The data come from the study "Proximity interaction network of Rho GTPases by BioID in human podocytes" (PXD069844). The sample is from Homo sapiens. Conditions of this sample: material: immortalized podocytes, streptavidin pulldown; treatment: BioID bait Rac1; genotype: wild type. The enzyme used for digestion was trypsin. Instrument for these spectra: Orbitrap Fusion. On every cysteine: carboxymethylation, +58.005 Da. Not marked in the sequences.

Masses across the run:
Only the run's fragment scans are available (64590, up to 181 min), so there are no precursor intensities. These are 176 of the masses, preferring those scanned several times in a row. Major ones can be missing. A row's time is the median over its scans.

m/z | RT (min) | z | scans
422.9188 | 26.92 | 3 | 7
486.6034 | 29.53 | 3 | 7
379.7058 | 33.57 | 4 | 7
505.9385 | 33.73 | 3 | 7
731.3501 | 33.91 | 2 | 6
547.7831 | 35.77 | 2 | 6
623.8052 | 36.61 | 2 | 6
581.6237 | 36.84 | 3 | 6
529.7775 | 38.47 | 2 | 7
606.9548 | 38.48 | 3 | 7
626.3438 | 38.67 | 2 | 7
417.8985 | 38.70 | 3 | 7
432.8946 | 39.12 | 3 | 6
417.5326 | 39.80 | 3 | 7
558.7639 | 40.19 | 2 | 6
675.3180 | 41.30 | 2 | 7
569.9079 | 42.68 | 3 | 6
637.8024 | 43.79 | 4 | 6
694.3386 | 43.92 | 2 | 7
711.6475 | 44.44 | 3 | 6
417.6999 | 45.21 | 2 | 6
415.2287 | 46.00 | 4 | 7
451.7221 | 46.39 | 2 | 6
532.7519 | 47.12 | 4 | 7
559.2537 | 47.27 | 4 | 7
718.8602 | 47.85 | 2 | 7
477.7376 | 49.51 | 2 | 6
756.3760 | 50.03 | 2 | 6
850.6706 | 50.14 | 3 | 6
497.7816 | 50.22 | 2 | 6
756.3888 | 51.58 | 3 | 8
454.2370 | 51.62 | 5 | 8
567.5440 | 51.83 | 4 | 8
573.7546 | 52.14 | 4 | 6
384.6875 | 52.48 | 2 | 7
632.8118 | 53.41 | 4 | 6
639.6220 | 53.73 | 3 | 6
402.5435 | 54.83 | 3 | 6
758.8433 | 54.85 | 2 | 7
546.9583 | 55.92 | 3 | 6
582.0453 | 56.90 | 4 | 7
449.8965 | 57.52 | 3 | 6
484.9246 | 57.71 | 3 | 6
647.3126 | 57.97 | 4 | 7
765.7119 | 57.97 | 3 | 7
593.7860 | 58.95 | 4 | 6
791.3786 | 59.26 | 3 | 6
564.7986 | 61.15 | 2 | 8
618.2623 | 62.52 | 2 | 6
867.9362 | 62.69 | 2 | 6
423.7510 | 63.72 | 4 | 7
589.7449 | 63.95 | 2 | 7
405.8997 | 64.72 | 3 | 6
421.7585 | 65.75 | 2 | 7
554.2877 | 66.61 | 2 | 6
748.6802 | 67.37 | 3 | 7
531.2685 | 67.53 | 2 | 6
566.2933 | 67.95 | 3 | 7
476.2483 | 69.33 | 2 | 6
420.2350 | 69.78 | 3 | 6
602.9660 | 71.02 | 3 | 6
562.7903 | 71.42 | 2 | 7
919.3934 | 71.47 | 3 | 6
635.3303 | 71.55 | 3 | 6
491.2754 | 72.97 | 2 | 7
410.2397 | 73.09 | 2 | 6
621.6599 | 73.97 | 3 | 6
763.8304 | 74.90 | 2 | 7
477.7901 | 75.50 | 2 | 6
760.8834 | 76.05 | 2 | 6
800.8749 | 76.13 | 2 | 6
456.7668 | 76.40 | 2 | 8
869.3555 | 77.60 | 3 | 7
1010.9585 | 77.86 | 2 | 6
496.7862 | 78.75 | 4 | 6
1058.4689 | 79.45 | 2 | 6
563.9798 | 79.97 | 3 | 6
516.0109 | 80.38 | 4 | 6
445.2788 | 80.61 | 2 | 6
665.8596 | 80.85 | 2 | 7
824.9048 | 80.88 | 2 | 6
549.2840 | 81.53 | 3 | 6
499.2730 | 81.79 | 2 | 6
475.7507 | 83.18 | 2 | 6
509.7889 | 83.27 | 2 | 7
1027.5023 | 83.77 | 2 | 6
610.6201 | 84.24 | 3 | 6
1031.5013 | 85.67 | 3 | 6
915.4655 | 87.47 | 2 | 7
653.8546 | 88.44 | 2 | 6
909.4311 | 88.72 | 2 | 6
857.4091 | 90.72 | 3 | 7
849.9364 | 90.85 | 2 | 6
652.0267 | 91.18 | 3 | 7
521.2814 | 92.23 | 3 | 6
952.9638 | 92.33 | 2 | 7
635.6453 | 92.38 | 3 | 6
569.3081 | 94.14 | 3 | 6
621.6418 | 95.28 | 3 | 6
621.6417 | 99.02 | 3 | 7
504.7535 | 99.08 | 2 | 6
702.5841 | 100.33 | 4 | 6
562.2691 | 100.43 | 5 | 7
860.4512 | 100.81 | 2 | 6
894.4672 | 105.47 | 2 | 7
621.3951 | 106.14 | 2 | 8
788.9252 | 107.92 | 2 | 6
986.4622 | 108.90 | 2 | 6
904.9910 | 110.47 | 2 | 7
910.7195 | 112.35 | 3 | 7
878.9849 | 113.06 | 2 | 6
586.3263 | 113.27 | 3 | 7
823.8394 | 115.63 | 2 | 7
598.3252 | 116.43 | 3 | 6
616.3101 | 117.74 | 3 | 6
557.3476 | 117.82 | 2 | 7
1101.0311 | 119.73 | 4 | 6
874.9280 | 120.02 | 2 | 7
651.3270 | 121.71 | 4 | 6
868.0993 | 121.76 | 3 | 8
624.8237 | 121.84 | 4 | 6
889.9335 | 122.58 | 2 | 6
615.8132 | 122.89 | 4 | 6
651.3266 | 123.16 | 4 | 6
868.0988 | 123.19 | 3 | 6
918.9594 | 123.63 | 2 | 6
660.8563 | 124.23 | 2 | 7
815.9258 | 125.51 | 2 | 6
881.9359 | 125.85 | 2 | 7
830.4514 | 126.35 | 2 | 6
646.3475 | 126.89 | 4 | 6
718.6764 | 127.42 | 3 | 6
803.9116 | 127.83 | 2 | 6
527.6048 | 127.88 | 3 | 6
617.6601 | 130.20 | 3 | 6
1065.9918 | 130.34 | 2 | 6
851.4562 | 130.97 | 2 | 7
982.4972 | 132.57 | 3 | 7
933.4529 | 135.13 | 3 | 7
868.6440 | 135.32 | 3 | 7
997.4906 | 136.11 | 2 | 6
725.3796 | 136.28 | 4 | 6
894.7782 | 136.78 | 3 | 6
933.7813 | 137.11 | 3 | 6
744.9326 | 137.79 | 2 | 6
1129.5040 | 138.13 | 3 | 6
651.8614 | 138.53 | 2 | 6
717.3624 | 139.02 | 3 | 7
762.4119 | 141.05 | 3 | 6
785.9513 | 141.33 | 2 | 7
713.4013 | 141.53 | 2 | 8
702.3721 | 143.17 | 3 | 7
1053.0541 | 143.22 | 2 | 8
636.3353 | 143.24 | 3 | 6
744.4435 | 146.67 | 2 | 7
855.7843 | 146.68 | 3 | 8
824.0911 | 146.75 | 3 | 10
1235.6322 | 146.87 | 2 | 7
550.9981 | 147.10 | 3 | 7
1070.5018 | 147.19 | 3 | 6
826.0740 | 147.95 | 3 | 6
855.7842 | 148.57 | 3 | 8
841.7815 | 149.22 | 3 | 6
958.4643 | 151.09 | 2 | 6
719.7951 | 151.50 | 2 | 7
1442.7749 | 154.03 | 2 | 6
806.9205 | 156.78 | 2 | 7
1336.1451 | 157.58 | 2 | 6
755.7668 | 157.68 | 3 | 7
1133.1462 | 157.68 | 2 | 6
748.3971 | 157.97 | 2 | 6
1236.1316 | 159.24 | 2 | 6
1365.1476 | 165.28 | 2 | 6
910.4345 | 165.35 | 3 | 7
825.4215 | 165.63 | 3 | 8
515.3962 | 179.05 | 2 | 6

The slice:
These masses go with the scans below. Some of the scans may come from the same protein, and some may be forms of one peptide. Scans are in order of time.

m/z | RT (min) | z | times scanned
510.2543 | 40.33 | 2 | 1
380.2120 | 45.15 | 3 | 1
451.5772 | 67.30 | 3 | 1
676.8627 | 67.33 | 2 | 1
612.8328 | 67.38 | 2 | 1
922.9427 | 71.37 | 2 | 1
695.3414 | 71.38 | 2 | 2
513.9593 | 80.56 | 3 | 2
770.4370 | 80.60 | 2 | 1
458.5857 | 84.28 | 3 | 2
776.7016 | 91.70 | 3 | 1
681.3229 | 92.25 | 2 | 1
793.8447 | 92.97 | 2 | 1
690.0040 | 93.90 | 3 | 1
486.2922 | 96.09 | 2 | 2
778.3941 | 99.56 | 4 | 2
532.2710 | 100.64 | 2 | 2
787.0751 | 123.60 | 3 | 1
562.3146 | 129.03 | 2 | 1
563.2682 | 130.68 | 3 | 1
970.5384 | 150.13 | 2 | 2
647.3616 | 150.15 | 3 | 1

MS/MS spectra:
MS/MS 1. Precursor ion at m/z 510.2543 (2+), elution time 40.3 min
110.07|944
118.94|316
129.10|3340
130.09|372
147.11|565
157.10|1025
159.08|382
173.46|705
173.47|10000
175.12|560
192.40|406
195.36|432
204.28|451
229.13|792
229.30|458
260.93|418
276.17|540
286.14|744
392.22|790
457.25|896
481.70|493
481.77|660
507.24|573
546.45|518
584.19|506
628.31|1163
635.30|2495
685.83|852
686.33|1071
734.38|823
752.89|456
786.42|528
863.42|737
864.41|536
First choice: GVEVGADTGSK
Match confidence: 99%
Peak assignments:
129.10,a2
635.30,y7
628.31,b7
157.10,b2
734.38,y8
392.22,y4
286.14,b3
863.42,y9
507.24,y5
147.11,y1
130.09,y1-NH3

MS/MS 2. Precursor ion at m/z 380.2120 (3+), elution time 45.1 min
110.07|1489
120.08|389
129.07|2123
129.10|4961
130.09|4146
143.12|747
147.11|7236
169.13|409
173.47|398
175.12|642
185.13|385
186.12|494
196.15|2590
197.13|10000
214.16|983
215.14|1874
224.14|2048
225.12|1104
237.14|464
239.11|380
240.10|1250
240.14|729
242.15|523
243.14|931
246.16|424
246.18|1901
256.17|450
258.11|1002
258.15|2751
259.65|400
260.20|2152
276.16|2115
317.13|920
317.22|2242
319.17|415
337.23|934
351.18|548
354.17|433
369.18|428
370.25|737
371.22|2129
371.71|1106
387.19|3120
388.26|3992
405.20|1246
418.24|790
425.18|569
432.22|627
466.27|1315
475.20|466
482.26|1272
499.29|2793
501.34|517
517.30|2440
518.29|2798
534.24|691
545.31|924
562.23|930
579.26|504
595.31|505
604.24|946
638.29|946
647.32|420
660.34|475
First choice: NVHTGELAAVK
Match confidence: 99%
Peak assignments:
147.11,y1
129.10,y1-H2O
130.09,y1-NH3
388.26,y4
317.22,y3
246.18,y2
110.07,immonium H
638.29,b6
370.25,y4-H2O
425.18,internal HTGE
351.18,b3
242.15,internal AAV
501.34,y5
186.12,a2
256.17,internal LAA

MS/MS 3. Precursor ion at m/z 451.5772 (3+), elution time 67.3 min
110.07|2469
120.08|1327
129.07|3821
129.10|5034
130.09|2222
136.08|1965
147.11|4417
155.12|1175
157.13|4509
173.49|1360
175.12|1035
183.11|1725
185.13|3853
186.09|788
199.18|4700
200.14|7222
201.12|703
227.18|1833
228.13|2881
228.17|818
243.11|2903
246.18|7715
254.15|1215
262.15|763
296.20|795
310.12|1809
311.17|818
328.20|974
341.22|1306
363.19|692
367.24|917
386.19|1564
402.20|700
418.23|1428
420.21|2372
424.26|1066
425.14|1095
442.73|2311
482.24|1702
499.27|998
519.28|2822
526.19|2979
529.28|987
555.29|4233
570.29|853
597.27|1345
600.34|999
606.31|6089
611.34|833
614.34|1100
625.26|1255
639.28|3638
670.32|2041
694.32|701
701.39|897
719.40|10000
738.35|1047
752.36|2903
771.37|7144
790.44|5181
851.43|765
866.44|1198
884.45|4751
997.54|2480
First choice: GANILLTDHGDVK
Match confidence: 99%
Peak assignments:
246.18,y2
771.37,y7
129.10,y1-H2O
884.45,y8
147.11,y1
555.29,y5
129.07,b2
243.11,b3
997.54,y9
110.07,immonium H
442.73,y8²⁺
130.09,y1-NH3
670.32,y6
310.12,internal DHG
386.19,y7²⁺
418.23,y4
341.22,internal NIL
866.44,y8-H2O
425.14,internal DHGD
499.27,y9²⁺
228.17,y2-H2O
Another precursor seems to contribute: LALSVGTDK [z=2] - b2 185.13, y3 363.19, y4 420.21, y5 519.28, y6 606.31, y7 719.40, y8 790.44

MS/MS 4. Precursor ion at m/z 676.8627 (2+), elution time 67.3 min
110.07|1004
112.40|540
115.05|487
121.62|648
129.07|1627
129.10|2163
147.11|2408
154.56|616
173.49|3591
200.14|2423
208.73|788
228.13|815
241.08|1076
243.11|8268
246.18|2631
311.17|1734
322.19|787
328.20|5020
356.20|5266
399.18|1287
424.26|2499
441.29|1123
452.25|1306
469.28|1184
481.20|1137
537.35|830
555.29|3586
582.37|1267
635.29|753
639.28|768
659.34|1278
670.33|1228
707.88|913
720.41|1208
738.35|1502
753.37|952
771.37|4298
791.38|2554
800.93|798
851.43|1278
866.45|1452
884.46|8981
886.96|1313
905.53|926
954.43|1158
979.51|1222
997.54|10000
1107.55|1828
Same neutral mass as scan 3, in a different charge state and at about the same time. The peaks in common include scan 3's b3, y1, y2, y5, y6, y7, y8 and y9.
First choice: GANILLTDHGDVK
Match confidence: 99%
Peak assignments:
997.54,y9
884.46,y8
243.11,b3
356.20,b4
328.20,a4
771.37,y7
555.29,y5
246.18,y2
200.14,internal NI-CO
147.11,y1
129.10,y1-H2O
1107.55,b11
129.07,b2
866.45,y8-H2O
452.25,b5-NH3
582.37,b6
670.33,y6
469.28,b5
441.29,a5
110.07,immonium H
228.13,internal NI

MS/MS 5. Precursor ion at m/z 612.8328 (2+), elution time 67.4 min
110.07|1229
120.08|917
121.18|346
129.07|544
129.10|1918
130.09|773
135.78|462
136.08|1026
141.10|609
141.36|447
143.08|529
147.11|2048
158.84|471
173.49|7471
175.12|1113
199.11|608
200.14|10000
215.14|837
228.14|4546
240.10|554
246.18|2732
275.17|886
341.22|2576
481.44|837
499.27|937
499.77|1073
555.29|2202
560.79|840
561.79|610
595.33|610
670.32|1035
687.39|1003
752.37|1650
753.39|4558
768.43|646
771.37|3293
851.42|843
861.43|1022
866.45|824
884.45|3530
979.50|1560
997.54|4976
Compared with scan 3, this peptide measures about 128.06 Da lighter. Recurring here: scan 3's y1, y2, y5, y6, y7, y8, y9 and y9²⁺.
First choice: NILLTDHGDVK
Match confidence: 99%
Peak assignments:
200.14,a2
997.54,y9
228.14,b2
884.45,y8
771.37,y7
246.18,y2
341.22,b3
555.29,y5
147.11,y1
129.10,y1-H2O
110.07,immonium H
499.77,y9²⁺ isotope
670.32,y6
499.27,y9²⁺
215.14,internal LT
866.45,y8-H2O
130.09,y1-NH3

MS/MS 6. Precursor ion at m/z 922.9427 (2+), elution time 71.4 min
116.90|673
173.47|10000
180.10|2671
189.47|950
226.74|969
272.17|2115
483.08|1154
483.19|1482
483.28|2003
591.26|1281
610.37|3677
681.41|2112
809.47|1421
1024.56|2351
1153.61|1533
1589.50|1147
First choice: LM[+15.9949]SENTEGSAQAPQLPR
Match confidence: 90%
Peak assignments:
610.37,y5
1024.56,y10
272.17,y2
681.41,y6
1153.61,y11
809.47,y7

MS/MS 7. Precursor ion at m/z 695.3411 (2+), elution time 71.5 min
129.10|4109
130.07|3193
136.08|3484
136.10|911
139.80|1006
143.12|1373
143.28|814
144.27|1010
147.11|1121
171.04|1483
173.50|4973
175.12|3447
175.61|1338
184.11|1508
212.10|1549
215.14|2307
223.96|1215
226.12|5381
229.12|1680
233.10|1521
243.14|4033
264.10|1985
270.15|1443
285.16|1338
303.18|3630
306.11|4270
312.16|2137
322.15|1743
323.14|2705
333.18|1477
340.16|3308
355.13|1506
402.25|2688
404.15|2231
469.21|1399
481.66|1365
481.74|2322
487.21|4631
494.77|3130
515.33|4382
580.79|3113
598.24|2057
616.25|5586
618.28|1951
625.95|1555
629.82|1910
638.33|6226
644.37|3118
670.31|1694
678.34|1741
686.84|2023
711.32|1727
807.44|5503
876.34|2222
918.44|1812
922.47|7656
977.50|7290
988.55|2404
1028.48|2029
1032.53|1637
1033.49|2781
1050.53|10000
First choice: NPQQDYELVQR
Match confidence: 99%
Peak assignments:
1050.53,y8
922.47,y7
638.33,y10²⁺
807.44,y6
226.12,internal PQ
515.33,y4
243.14,internal EL
303.18,y2
136.08,immonium Y
175.12,y1
340.16,b3
644.37,y5
580.79,y9-H2O²⁺
1033.49,y8-NH3
323.14,b3-NH3
402.25,y3
215.14,internal EL-CO
686.84,precursor-NH3²⁺
629.82,y10-NH3²⁺
322.15,b3-H2O
1032.53,y8-H2O
212.10,b2
184.11,a2
469.21,internal PQQD

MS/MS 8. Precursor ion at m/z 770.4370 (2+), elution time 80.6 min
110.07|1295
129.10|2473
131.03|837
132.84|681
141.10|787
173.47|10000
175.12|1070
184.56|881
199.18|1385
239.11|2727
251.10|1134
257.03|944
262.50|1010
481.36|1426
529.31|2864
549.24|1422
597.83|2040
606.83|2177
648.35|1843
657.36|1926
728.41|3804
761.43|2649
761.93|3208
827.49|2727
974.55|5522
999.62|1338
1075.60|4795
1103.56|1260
First choice: LLTHTFVAQPGLSR
Match confidence: 99%
Peak assignments:
974.55,y9
1075.60,y10
728.41,y7
761.93,precursor-NH3²⁺
529.31,y5
239.11,internal TH
827.49,y8
761.43,precursor-H2O²⁺
606.83,y11²⁺
597.83,y11-H2O²⁺
657.36,y12²⁺
648.35,y12-H2O²⁺
199.18,a2
110.07,immonium H
175.12,y1

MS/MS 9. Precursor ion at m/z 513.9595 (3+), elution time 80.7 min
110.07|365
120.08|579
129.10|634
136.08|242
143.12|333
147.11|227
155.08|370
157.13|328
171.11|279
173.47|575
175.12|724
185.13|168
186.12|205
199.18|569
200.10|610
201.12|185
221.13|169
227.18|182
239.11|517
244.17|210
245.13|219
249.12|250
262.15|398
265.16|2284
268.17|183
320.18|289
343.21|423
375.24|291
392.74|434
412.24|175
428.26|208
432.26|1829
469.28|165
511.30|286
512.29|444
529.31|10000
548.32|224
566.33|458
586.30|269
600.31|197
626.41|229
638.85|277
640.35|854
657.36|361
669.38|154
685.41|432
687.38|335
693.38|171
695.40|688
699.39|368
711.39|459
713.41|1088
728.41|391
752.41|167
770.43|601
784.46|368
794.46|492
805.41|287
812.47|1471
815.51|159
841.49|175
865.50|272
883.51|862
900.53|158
The same neutral mass as scan 8, in a different charge state and at about the same time. The peaks in common include scan 8's y1, y5 and y7.
First choice: LLTHTFVAQPGLSR
Match confidence: 99%
Peak assignments:
529.31,y5
265.16,y5²⁺
432.26,y4
812.47,b7
713.41,b6
883.51,b8
640.35,y6-NH3
175.12,y1
695.40,b6-H2O
200.10,internal AQ
120.08,immonium F
199.18,a2
239.11,internal TH
794.46,b7-H2O
711.39,y7-NH3
566.33,b5
512.29,y5-NH3
685.41,a6
262.15,y2
728.41,y7
155.08,internal PG
110.07,immonium H
657.36,y6
143.12,internal VA-CO
375.24,y3
320.18,y6-H2O²⁺
511.30,y5-H2O
171.11,internal VA
865.50,b8-H2O
249.12,internal TF
548.32,b5-H2O
245.13,y2-NH3
201.12,internal LS
268.17,internal PGL
227.18,b2
221.13,internal TF-CO

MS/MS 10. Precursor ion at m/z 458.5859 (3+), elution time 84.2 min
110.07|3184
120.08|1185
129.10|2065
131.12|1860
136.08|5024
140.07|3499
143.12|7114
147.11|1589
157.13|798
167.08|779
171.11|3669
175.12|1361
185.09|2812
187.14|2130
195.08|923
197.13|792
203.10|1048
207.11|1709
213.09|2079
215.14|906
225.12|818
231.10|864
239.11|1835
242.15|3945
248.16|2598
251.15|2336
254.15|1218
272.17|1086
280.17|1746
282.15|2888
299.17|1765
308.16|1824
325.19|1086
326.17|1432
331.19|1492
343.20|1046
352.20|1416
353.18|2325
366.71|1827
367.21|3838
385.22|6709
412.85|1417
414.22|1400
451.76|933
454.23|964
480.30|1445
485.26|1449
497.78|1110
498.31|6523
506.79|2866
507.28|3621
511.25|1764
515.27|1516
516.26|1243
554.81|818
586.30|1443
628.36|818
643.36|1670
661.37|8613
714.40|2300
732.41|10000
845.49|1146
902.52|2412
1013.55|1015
First choice: ETLQGLAYLHTK
Match confidence: 99%
Peak assignments:
732.41,y6
661.37,y5
143.12,internal GL-CO
385.22,y3
498.31,y4
136.08,immonium Y
242.15,internal LQ
367.21,y3-H2O
171.11,internal GL
507.28,y9-NH3²⁺
110.07,immonium H
506.79,y9-H2O²⁺
248.16,y2
902.52,y8
251.15,internal LH
714.40,y6-H2O
187.14,internal TL-CO
213.09,b2-H2O
129.10,y1-H2O
239.11,internal HT
366.71,y6²⁺
299.17,internal LQG
511.25,b5-H2O
643.36,y5-H2O
147.11,y1
515.27,internal YLHT
331.19,y5²⁺
480.30,y4-H2O
326.17,b3-H2O
352.20,internal LHT
414.22,internal YLH
845.49,y7
325.19,internal TLQ-H2O
203.10,a2
343.20,internal TLQ
1013.55,y9-NH3
454.23,b4-H2O
451.76,y8²⁺
215.14,internal TL
231.10,b2
197.13,internal TL-H2O

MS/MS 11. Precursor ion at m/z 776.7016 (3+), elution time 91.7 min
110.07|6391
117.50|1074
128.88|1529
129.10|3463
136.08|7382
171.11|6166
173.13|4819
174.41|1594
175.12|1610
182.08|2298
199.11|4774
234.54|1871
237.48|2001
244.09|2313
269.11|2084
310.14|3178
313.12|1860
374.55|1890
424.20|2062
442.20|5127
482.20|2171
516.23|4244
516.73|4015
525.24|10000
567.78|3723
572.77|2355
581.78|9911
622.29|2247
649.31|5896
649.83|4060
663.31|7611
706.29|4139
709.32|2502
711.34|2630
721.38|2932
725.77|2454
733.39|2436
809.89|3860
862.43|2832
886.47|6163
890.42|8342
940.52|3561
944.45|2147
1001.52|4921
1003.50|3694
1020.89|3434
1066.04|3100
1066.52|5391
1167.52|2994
First choice: PTENPTAHSNLYILAGHENSY
Match confidence: 99%
Peak assignments:
525.24,b10²⁺
581.78,b11²⁺
890.42,y8
663.31,b12²⁺
136.08,immonium Y
110.07,immonium H
171.11,a2
442.20,b4
199.11,b2
516.23,b10-H2O²⁺
706.29,y6
516.73,b10-NH3²⁺
1003.50,y9
310.14,b3-H2O
711.34,b7
572.77,b11-H2O²⁺
244.09,internal EN
182.08,y1
622.29,b6-H2O
269.11,y2

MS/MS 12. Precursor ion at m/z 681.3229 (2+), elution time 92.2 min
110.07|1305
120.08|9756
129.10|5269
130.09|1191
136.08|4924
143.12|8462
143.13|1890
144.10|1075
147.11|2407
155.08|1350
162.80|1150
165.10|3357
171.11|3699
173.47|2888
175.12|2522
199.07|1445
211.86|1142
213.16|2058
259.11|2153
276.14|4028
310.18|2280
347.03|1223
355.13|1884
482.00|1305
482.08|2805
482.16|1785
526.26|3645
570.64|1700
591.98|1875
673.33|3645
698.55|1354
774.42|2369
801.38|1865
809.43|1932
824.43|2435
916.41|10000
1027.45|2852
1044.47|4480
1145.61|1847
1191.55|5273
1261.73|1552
First choice: AVFQDQFSEYK
Match confidence: 99%
Peak assignments:
916.41,y7
120.08,immonium F
143.12,a2
1191.55,y9
129.10,y1-H2O
136.08,immonium Y
1044.47,y8
276.14,internal FQ
171.11,b2
526.26,y4
673.33,y5
1027.45,y8-NH3
147.11,y1
310.18,y2
801.38,y6
130.09,y1-NH3

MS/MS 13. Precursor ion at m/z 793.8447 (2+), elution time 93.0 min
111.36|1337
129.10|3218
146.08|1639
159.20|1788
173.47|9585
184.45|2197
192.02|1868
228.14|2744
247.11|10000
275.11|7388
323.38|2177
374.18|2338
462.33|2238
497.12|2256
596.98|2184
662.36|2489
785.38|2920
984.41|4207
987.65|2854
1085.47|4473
First choice: CIVQTTSWSQCSK
Match confidence: 90%
Peak assignments:
247.11,a2
275.11,b2
1085.47,y9
984.41,y8
129.10,y1-H2O
228.14,internal VQ
374.18,b3

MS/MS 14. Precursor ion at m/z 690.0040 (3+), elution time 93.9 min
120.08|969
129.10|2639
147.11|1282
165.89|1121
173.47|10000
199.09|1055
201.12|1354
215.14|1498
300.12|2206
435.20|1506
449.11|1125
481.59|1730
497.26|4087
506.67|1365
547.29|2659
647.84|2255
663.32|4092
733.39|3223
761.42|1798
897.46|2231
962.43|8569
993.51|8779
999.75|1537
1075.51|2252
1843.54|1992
First choice: RYDEVPSDLPYQDTTIR
Match confidence: 90%
Peak assignments:
993.51,y8
962.43,b8
663.32,b5
497.26,y8²⁺
733.39,y6
1075.51,b9
300.12,internal PSD
435.20,b3
215.14,internal TI

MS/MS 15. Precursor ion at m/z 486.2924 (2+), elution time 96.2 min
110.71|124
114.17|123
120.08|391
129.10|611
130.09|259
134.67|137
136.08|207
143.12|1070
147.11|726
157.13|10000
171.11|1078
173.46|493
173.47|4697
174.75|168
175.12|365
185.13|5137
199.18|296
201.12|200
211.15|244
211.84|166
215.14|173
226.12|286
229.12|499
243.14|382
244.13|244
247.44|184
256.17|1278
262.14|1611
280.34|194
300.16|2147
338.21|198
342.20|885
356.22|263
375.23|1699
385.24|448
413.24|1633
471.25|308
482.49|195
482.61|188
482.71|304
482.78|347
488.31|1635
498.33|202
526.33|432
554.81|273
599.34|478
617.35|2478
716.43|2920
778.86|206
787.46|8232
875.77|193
First choice: ALAVELLDK
Match confidence: 99%
Peak assignments:
157.13,a2
787.46,y7
185.13,b2
716.43,y6
617.35,y5
300.16,internal AVE
375.23,y3
488.31,y4
413.24,internal LAVE
262.14,y2
256.17,b3
171.11,internal AV
143.12,internal AV-CO
342.20,internal VEL
147.11,y1
129.10,y1-H2O
229.12,internal VE
599.34,y5-H2O
243.14,internal EL
471.25,internal ELLD
356.22,internal ELL
130.09,y1-NH3
244.13,y2-H2O
201.12,internal VE-CO
338.21,internal ELL-H2O
215.14,internal EL-CO

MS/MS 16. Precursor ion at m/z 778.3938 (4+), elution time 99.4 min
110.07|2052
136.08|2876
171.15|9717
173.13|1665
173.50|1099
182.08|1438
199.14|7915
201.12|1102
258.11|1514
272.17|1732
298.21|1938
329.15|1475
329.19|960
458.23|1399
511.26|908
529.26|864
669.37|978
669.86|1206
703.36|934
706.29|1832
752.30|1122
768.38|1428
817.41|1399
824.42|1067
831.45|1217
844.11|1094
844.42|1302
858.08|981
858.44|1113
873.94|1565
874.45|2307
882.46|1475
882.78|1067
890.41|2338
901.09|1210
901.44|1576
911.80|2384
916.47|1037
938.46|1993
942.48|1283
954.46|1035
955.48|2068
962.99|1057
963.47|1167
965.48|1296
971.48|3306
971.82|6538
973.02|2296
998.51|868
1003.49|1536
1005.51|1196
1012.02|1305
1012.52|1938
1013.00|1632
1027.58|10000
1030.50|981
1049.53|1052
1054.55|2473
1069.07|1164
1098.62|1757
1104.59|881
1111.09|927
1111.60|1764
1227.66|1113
Compared with scan 11, the neutral mass is about 782.46 Da heavier. Shared peaks include scan 11's y1, y6, y8 and y9. Shifted by that mass, divided by the ion's charge: scan 11's b10²⁺ to 916.47 (b17²⁺ here), b11²⁺ to 973.02 (b18²⁺ here), b12²⁺ to 1054.55 (b19²⁺ here).
First choice: VVVLESRPTENPTAHSNLYILAGHENSY
Match confidence: 90%
Peak assignments:
171.15,a2
199.14,b2
971.82,y26³⁺ isotope
971.48,y26³⁺
136.08,immonium Y
1054.55,b19²⁺
890.41,y8
973.02,b18²⁺
110.07,immonium H
938.46,y25³⁺
298.21,b3
706.29,y6
1003.49,y9
182.08,y1
916.47,b17²⁺
703.36,b19³⁺
1111.09,b20²⁺
Another precursor seems to contribute: SIQEAPVSEDLVIR [z=2] - b2 201.12, b3 329.19, b4 458.23, b5 529.26, y9 1027.58, y10 1098.62, y11 1227.66

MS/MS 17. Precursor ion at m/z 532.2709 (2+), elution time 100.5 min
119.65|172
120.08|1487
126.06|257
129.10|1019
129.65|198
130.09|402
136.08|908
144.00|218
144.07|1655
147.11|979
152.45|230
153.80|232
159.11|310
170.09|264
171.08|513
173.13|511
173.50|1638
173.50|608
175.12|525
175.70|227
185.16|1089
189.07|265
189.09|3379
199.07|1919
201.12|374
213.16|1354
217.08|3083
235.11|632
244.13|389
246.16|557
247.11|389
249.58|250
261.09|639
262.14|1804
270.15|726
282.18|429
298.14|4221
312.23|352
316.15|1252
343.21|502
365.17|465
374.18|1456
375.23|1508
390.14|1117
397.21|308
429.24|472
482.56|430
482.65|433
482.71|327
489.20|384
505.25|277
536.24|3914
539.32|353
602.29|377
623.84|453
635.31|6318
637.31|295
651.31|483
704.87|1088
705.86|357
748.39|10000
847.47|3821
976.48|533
First choice: DTVLVCLDK
Match confidence: 99%
Peak assignments:
748.39,y6
635.31,y5
298.14,b3-H2O
536.24,y4
847.47,y7
189.09,a2
217.08,b2
199.07,b2-H2O
262.14,y2
375.23,y3
374.18,internal LVC
213.16,internal VL
316.15,b3
390.14,internal CLD
185.16,internal VL-CO
129.10,y1-H2O
147.11,y1
261.09,internal VC
173.13,internal TV-CO
429.24,b4
130.09,y1-NH3
244.13,y2-H2O
489.20,internal VCLD
201.12,internal TV
312.23,internal VLV

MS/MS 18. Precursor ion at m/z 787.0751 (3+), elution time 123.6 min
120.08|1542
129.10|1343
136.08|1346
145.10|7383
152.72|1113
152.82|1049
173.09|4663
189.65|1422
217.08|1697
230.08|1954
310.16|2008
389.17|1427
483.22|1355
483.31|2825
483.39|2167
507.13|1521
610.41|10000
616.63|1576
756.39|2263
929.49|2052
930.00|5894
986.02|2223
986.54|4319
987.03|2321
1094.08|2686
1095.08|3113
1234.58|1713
First choice: TASEINFDK[+226.0776]LQFEPPLRK
Match confidence: 25%
Peak assignments:
610.41,y5
145.10,a2
173.09,b2
1094.08,y16²⁺
986.02,y14²⁺
929.49,y13²⁺
217.08,internal SE
120.08,immonium F
389.17,b4
129.10,y1-H2O

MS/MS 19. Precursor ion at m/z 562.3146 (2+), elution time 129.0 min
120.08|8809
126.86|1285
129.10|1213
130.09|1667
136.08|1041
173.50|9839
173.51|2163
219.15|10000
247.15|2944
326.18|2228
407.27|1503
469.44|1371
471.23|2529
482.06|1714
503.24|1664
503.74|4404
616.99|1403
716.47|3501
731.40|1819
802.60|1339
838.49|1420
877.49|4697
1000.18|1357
First choice: FVCPVILFK
Match confidence: 90%
Peak assignments:
219.15,a2
120.08,immonium F
877.49,y7
716.47,y6
247.15,b2
471.23,internal CPVI
130.09,y1-NH3
407.27,y3
129.10,y1-H2O

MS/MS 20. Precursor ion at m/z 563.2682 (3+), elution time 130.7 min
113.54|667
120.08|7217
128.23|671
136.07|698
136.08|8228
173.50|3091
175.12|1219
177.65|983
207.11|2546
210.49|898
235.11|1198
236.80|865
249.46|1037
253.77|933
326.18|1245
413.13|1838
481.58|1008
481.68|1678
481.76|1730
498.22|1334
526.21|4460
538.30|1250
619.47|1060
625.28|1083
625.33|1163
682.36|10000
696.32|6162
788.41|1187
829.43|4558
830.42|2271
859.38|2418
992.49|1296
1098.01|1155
First choice: HCNIVAYFGSYLSR
Match confidence: 99%
Peak assignments:
682.36,y6
136.08,immonium Y
120.08,immonium F
696.32,b6
829.43,y7
526.21,b4
207.11,internal AY-CO
859.38,b7
413.13,b3
498.22,a4
992.49,y8
538.30,y4
175.12,y1
235.11,internal AY
625.33,y5
625.28,b5

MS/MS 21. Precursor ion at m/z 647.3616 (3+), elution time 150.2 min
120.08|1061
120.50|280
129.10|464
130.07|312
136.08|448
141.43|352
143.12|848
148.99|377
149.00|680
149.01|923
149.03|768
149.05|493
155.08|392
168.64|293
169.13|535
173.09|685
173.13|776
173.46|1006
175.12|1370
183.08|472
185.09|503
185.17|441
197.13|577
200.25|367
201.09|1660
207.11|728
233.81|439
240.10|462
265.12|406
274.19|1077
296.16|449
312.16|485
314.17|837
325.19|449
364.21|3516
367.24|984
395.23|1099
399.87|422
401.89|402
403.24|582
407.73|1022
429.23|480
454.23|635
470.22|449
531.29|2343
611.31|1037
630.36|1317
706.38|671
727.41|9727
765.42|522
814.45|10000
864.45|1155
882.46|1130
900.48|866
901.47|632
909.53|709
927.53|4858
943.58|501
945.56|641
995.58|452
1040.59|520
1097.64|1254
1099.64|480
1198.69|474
First choice: EALVDTLTGILSPVQEVR
Match confidence: 99%
Peak assignments:
814.45,y7
727.41,y6
927.53,y8
364.21,y6²⁺
531.29,y4
201.09,b2
175.12,y1
630.36,y5
1097.64,y10
882.46,b9-H2O
395.23,b4-H2O
274.19,y2
611.31,b6-H2O
407.73,y7²⁺
900.48,b9
314.17,b3
909.53,y8-H2O
173.09,a2
454.23,internal PVQE
403.24,y3
197.13,internal PV
169.13,internal PV-CO
185.09,internal SP
1198.69,y11
183.08,b2-H2O
296.16,b3-H2O
325.19,internal PVQ

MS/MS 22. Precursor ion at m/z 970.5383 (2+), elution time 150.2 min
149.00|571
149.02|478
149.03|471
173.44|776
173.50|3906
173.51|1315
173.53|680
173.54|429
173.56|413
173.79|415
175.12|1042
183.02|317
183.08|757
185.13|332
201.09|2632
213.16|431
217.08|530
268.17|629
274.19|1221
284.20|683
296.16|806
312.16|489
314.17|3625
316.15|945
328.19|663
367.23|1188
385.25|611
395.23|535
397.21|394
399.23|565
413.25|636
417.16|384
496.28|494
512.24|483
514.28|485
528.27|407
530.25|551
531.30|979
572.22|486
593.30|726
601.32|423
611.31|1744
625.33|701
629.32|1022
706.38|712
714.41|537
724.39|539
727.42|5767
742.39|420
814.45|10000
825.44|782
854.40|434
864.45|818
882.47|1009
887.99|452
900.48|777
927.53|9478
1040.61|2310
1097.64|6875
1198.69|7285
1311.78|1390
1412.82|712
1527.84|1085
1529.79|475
Same neutral mass as scan 21, at another charge and at about the same time. Shared peaks include that scan's y1, y2, y4, y6, y7, y8, y10 and y11.
First choice: EALVDTLTGILSPVQEVR
Match confidence: 99%
Peak assignments:
814.45,y7
927.53,y8
1198.69,y11
1097.64,y10
727.42,y6
314.17,b3
201.09,b2
1040.61,y9
611.31,b6-H2O
1311.78,y12
274.19,y2
1527.84,y14
175.12,y1
629.32,b6
882.47,b9-H2O
531.30,y4
316.15,internal VDT
296.16,b3-H2O
825.44,b8-H2O
900.48,b9
183.08,b2-H2O
1412.82,y13
284.20,internal ALV
328.19,internal LVD
413.25,b4
385.25,a4
399.23,internal ALVD
724.39,b7-H2O
714.41,a7
395.23,b4-H2O
217.08,internal DT
213.16,internal LV
601.32,a6
742.39,b7
528.27,b5
185.13,internal AL

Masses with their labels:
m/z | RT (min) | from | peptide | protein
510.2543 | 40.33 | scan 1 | GVEVGADTGSK | CHD7
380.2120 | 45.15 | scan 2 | NVHTGELAAVK | MAP4K5
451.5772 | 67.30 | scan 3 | GANILLTDHGDVK | MAP4K5
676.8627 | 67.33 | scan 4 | GANILLTDHGDVK | MAP4K5
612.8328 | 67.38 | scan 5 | NILLTDHGDVK | MAP4K5
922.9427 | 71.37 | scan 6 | LM[+15.9949]SENTEGSAQAPQLPR | MAP4K5
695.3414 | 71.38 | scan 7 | NPQQDYELVQR | MAP4K5
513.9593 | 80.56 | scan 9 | LLTHTFVAQPGLSR | MAP4K5
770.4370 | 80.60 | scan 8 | LLTHTFVAQPGLSR | MAP4K5
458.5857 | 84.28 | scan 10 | ETLQGLAYLHTK | MAP4K5
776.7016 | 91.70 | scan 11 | PTENPTAHSNLYILAGHENSY | MAP4K5
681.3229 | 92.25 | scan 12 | AVFQDQFSEYK | MARVELD2
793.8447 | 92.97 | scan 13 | CIVQTTSWSQCSK | CCN1
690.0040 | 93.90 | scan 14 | RYDEVPSDLPYQDTTIR | MARVELD2
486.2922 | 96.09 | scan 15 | ALAVELLDK | MAP4K5
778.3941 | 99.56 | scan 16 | VVVLESRPTENPTAHSNLYILAGHENSY | MAP4K5
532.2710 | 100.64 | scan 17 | DTVLVCLDK | MAP4K5
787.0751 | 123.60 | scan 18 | TASEINFDK[+226.0776]LQFEPPLRK (only a guess) | MAP4K5, if the peptide is right
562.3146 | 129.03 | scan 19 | FVCPVILFK | MTMR14
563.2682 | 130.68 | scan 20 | HCNIVAYFGSYLSR | MAP4K5
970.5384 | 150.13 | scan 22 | EALVDTLTGILSPVQEVR | IPO9
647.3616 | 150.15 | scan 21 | EALVDTLTGILSPVQEVR | IPO9

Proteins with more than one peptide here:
- Scans 2, 3, 4, 5, 6, 7, 8, 9, 10, 11, 15, 16, 17 and 20: 12 peptides of Mitogen-activated protein kinase kinase kinase kinase 5 (MAP4K5, Q9Y4K4). These scans cover residues 15-25, 39-49, 74-87, 123-134, 143-155, 271-293, 455-471, 737-745 and 819-846 of its 846 residues. Scan 18 may belong here too.
- Scans 12 and 14: 2 peptides of MARVEL domain-containing protein 2 (MARVELD2, Q8N4S9). These scans cover residues 13-29 and 460-470 of its 558 residues.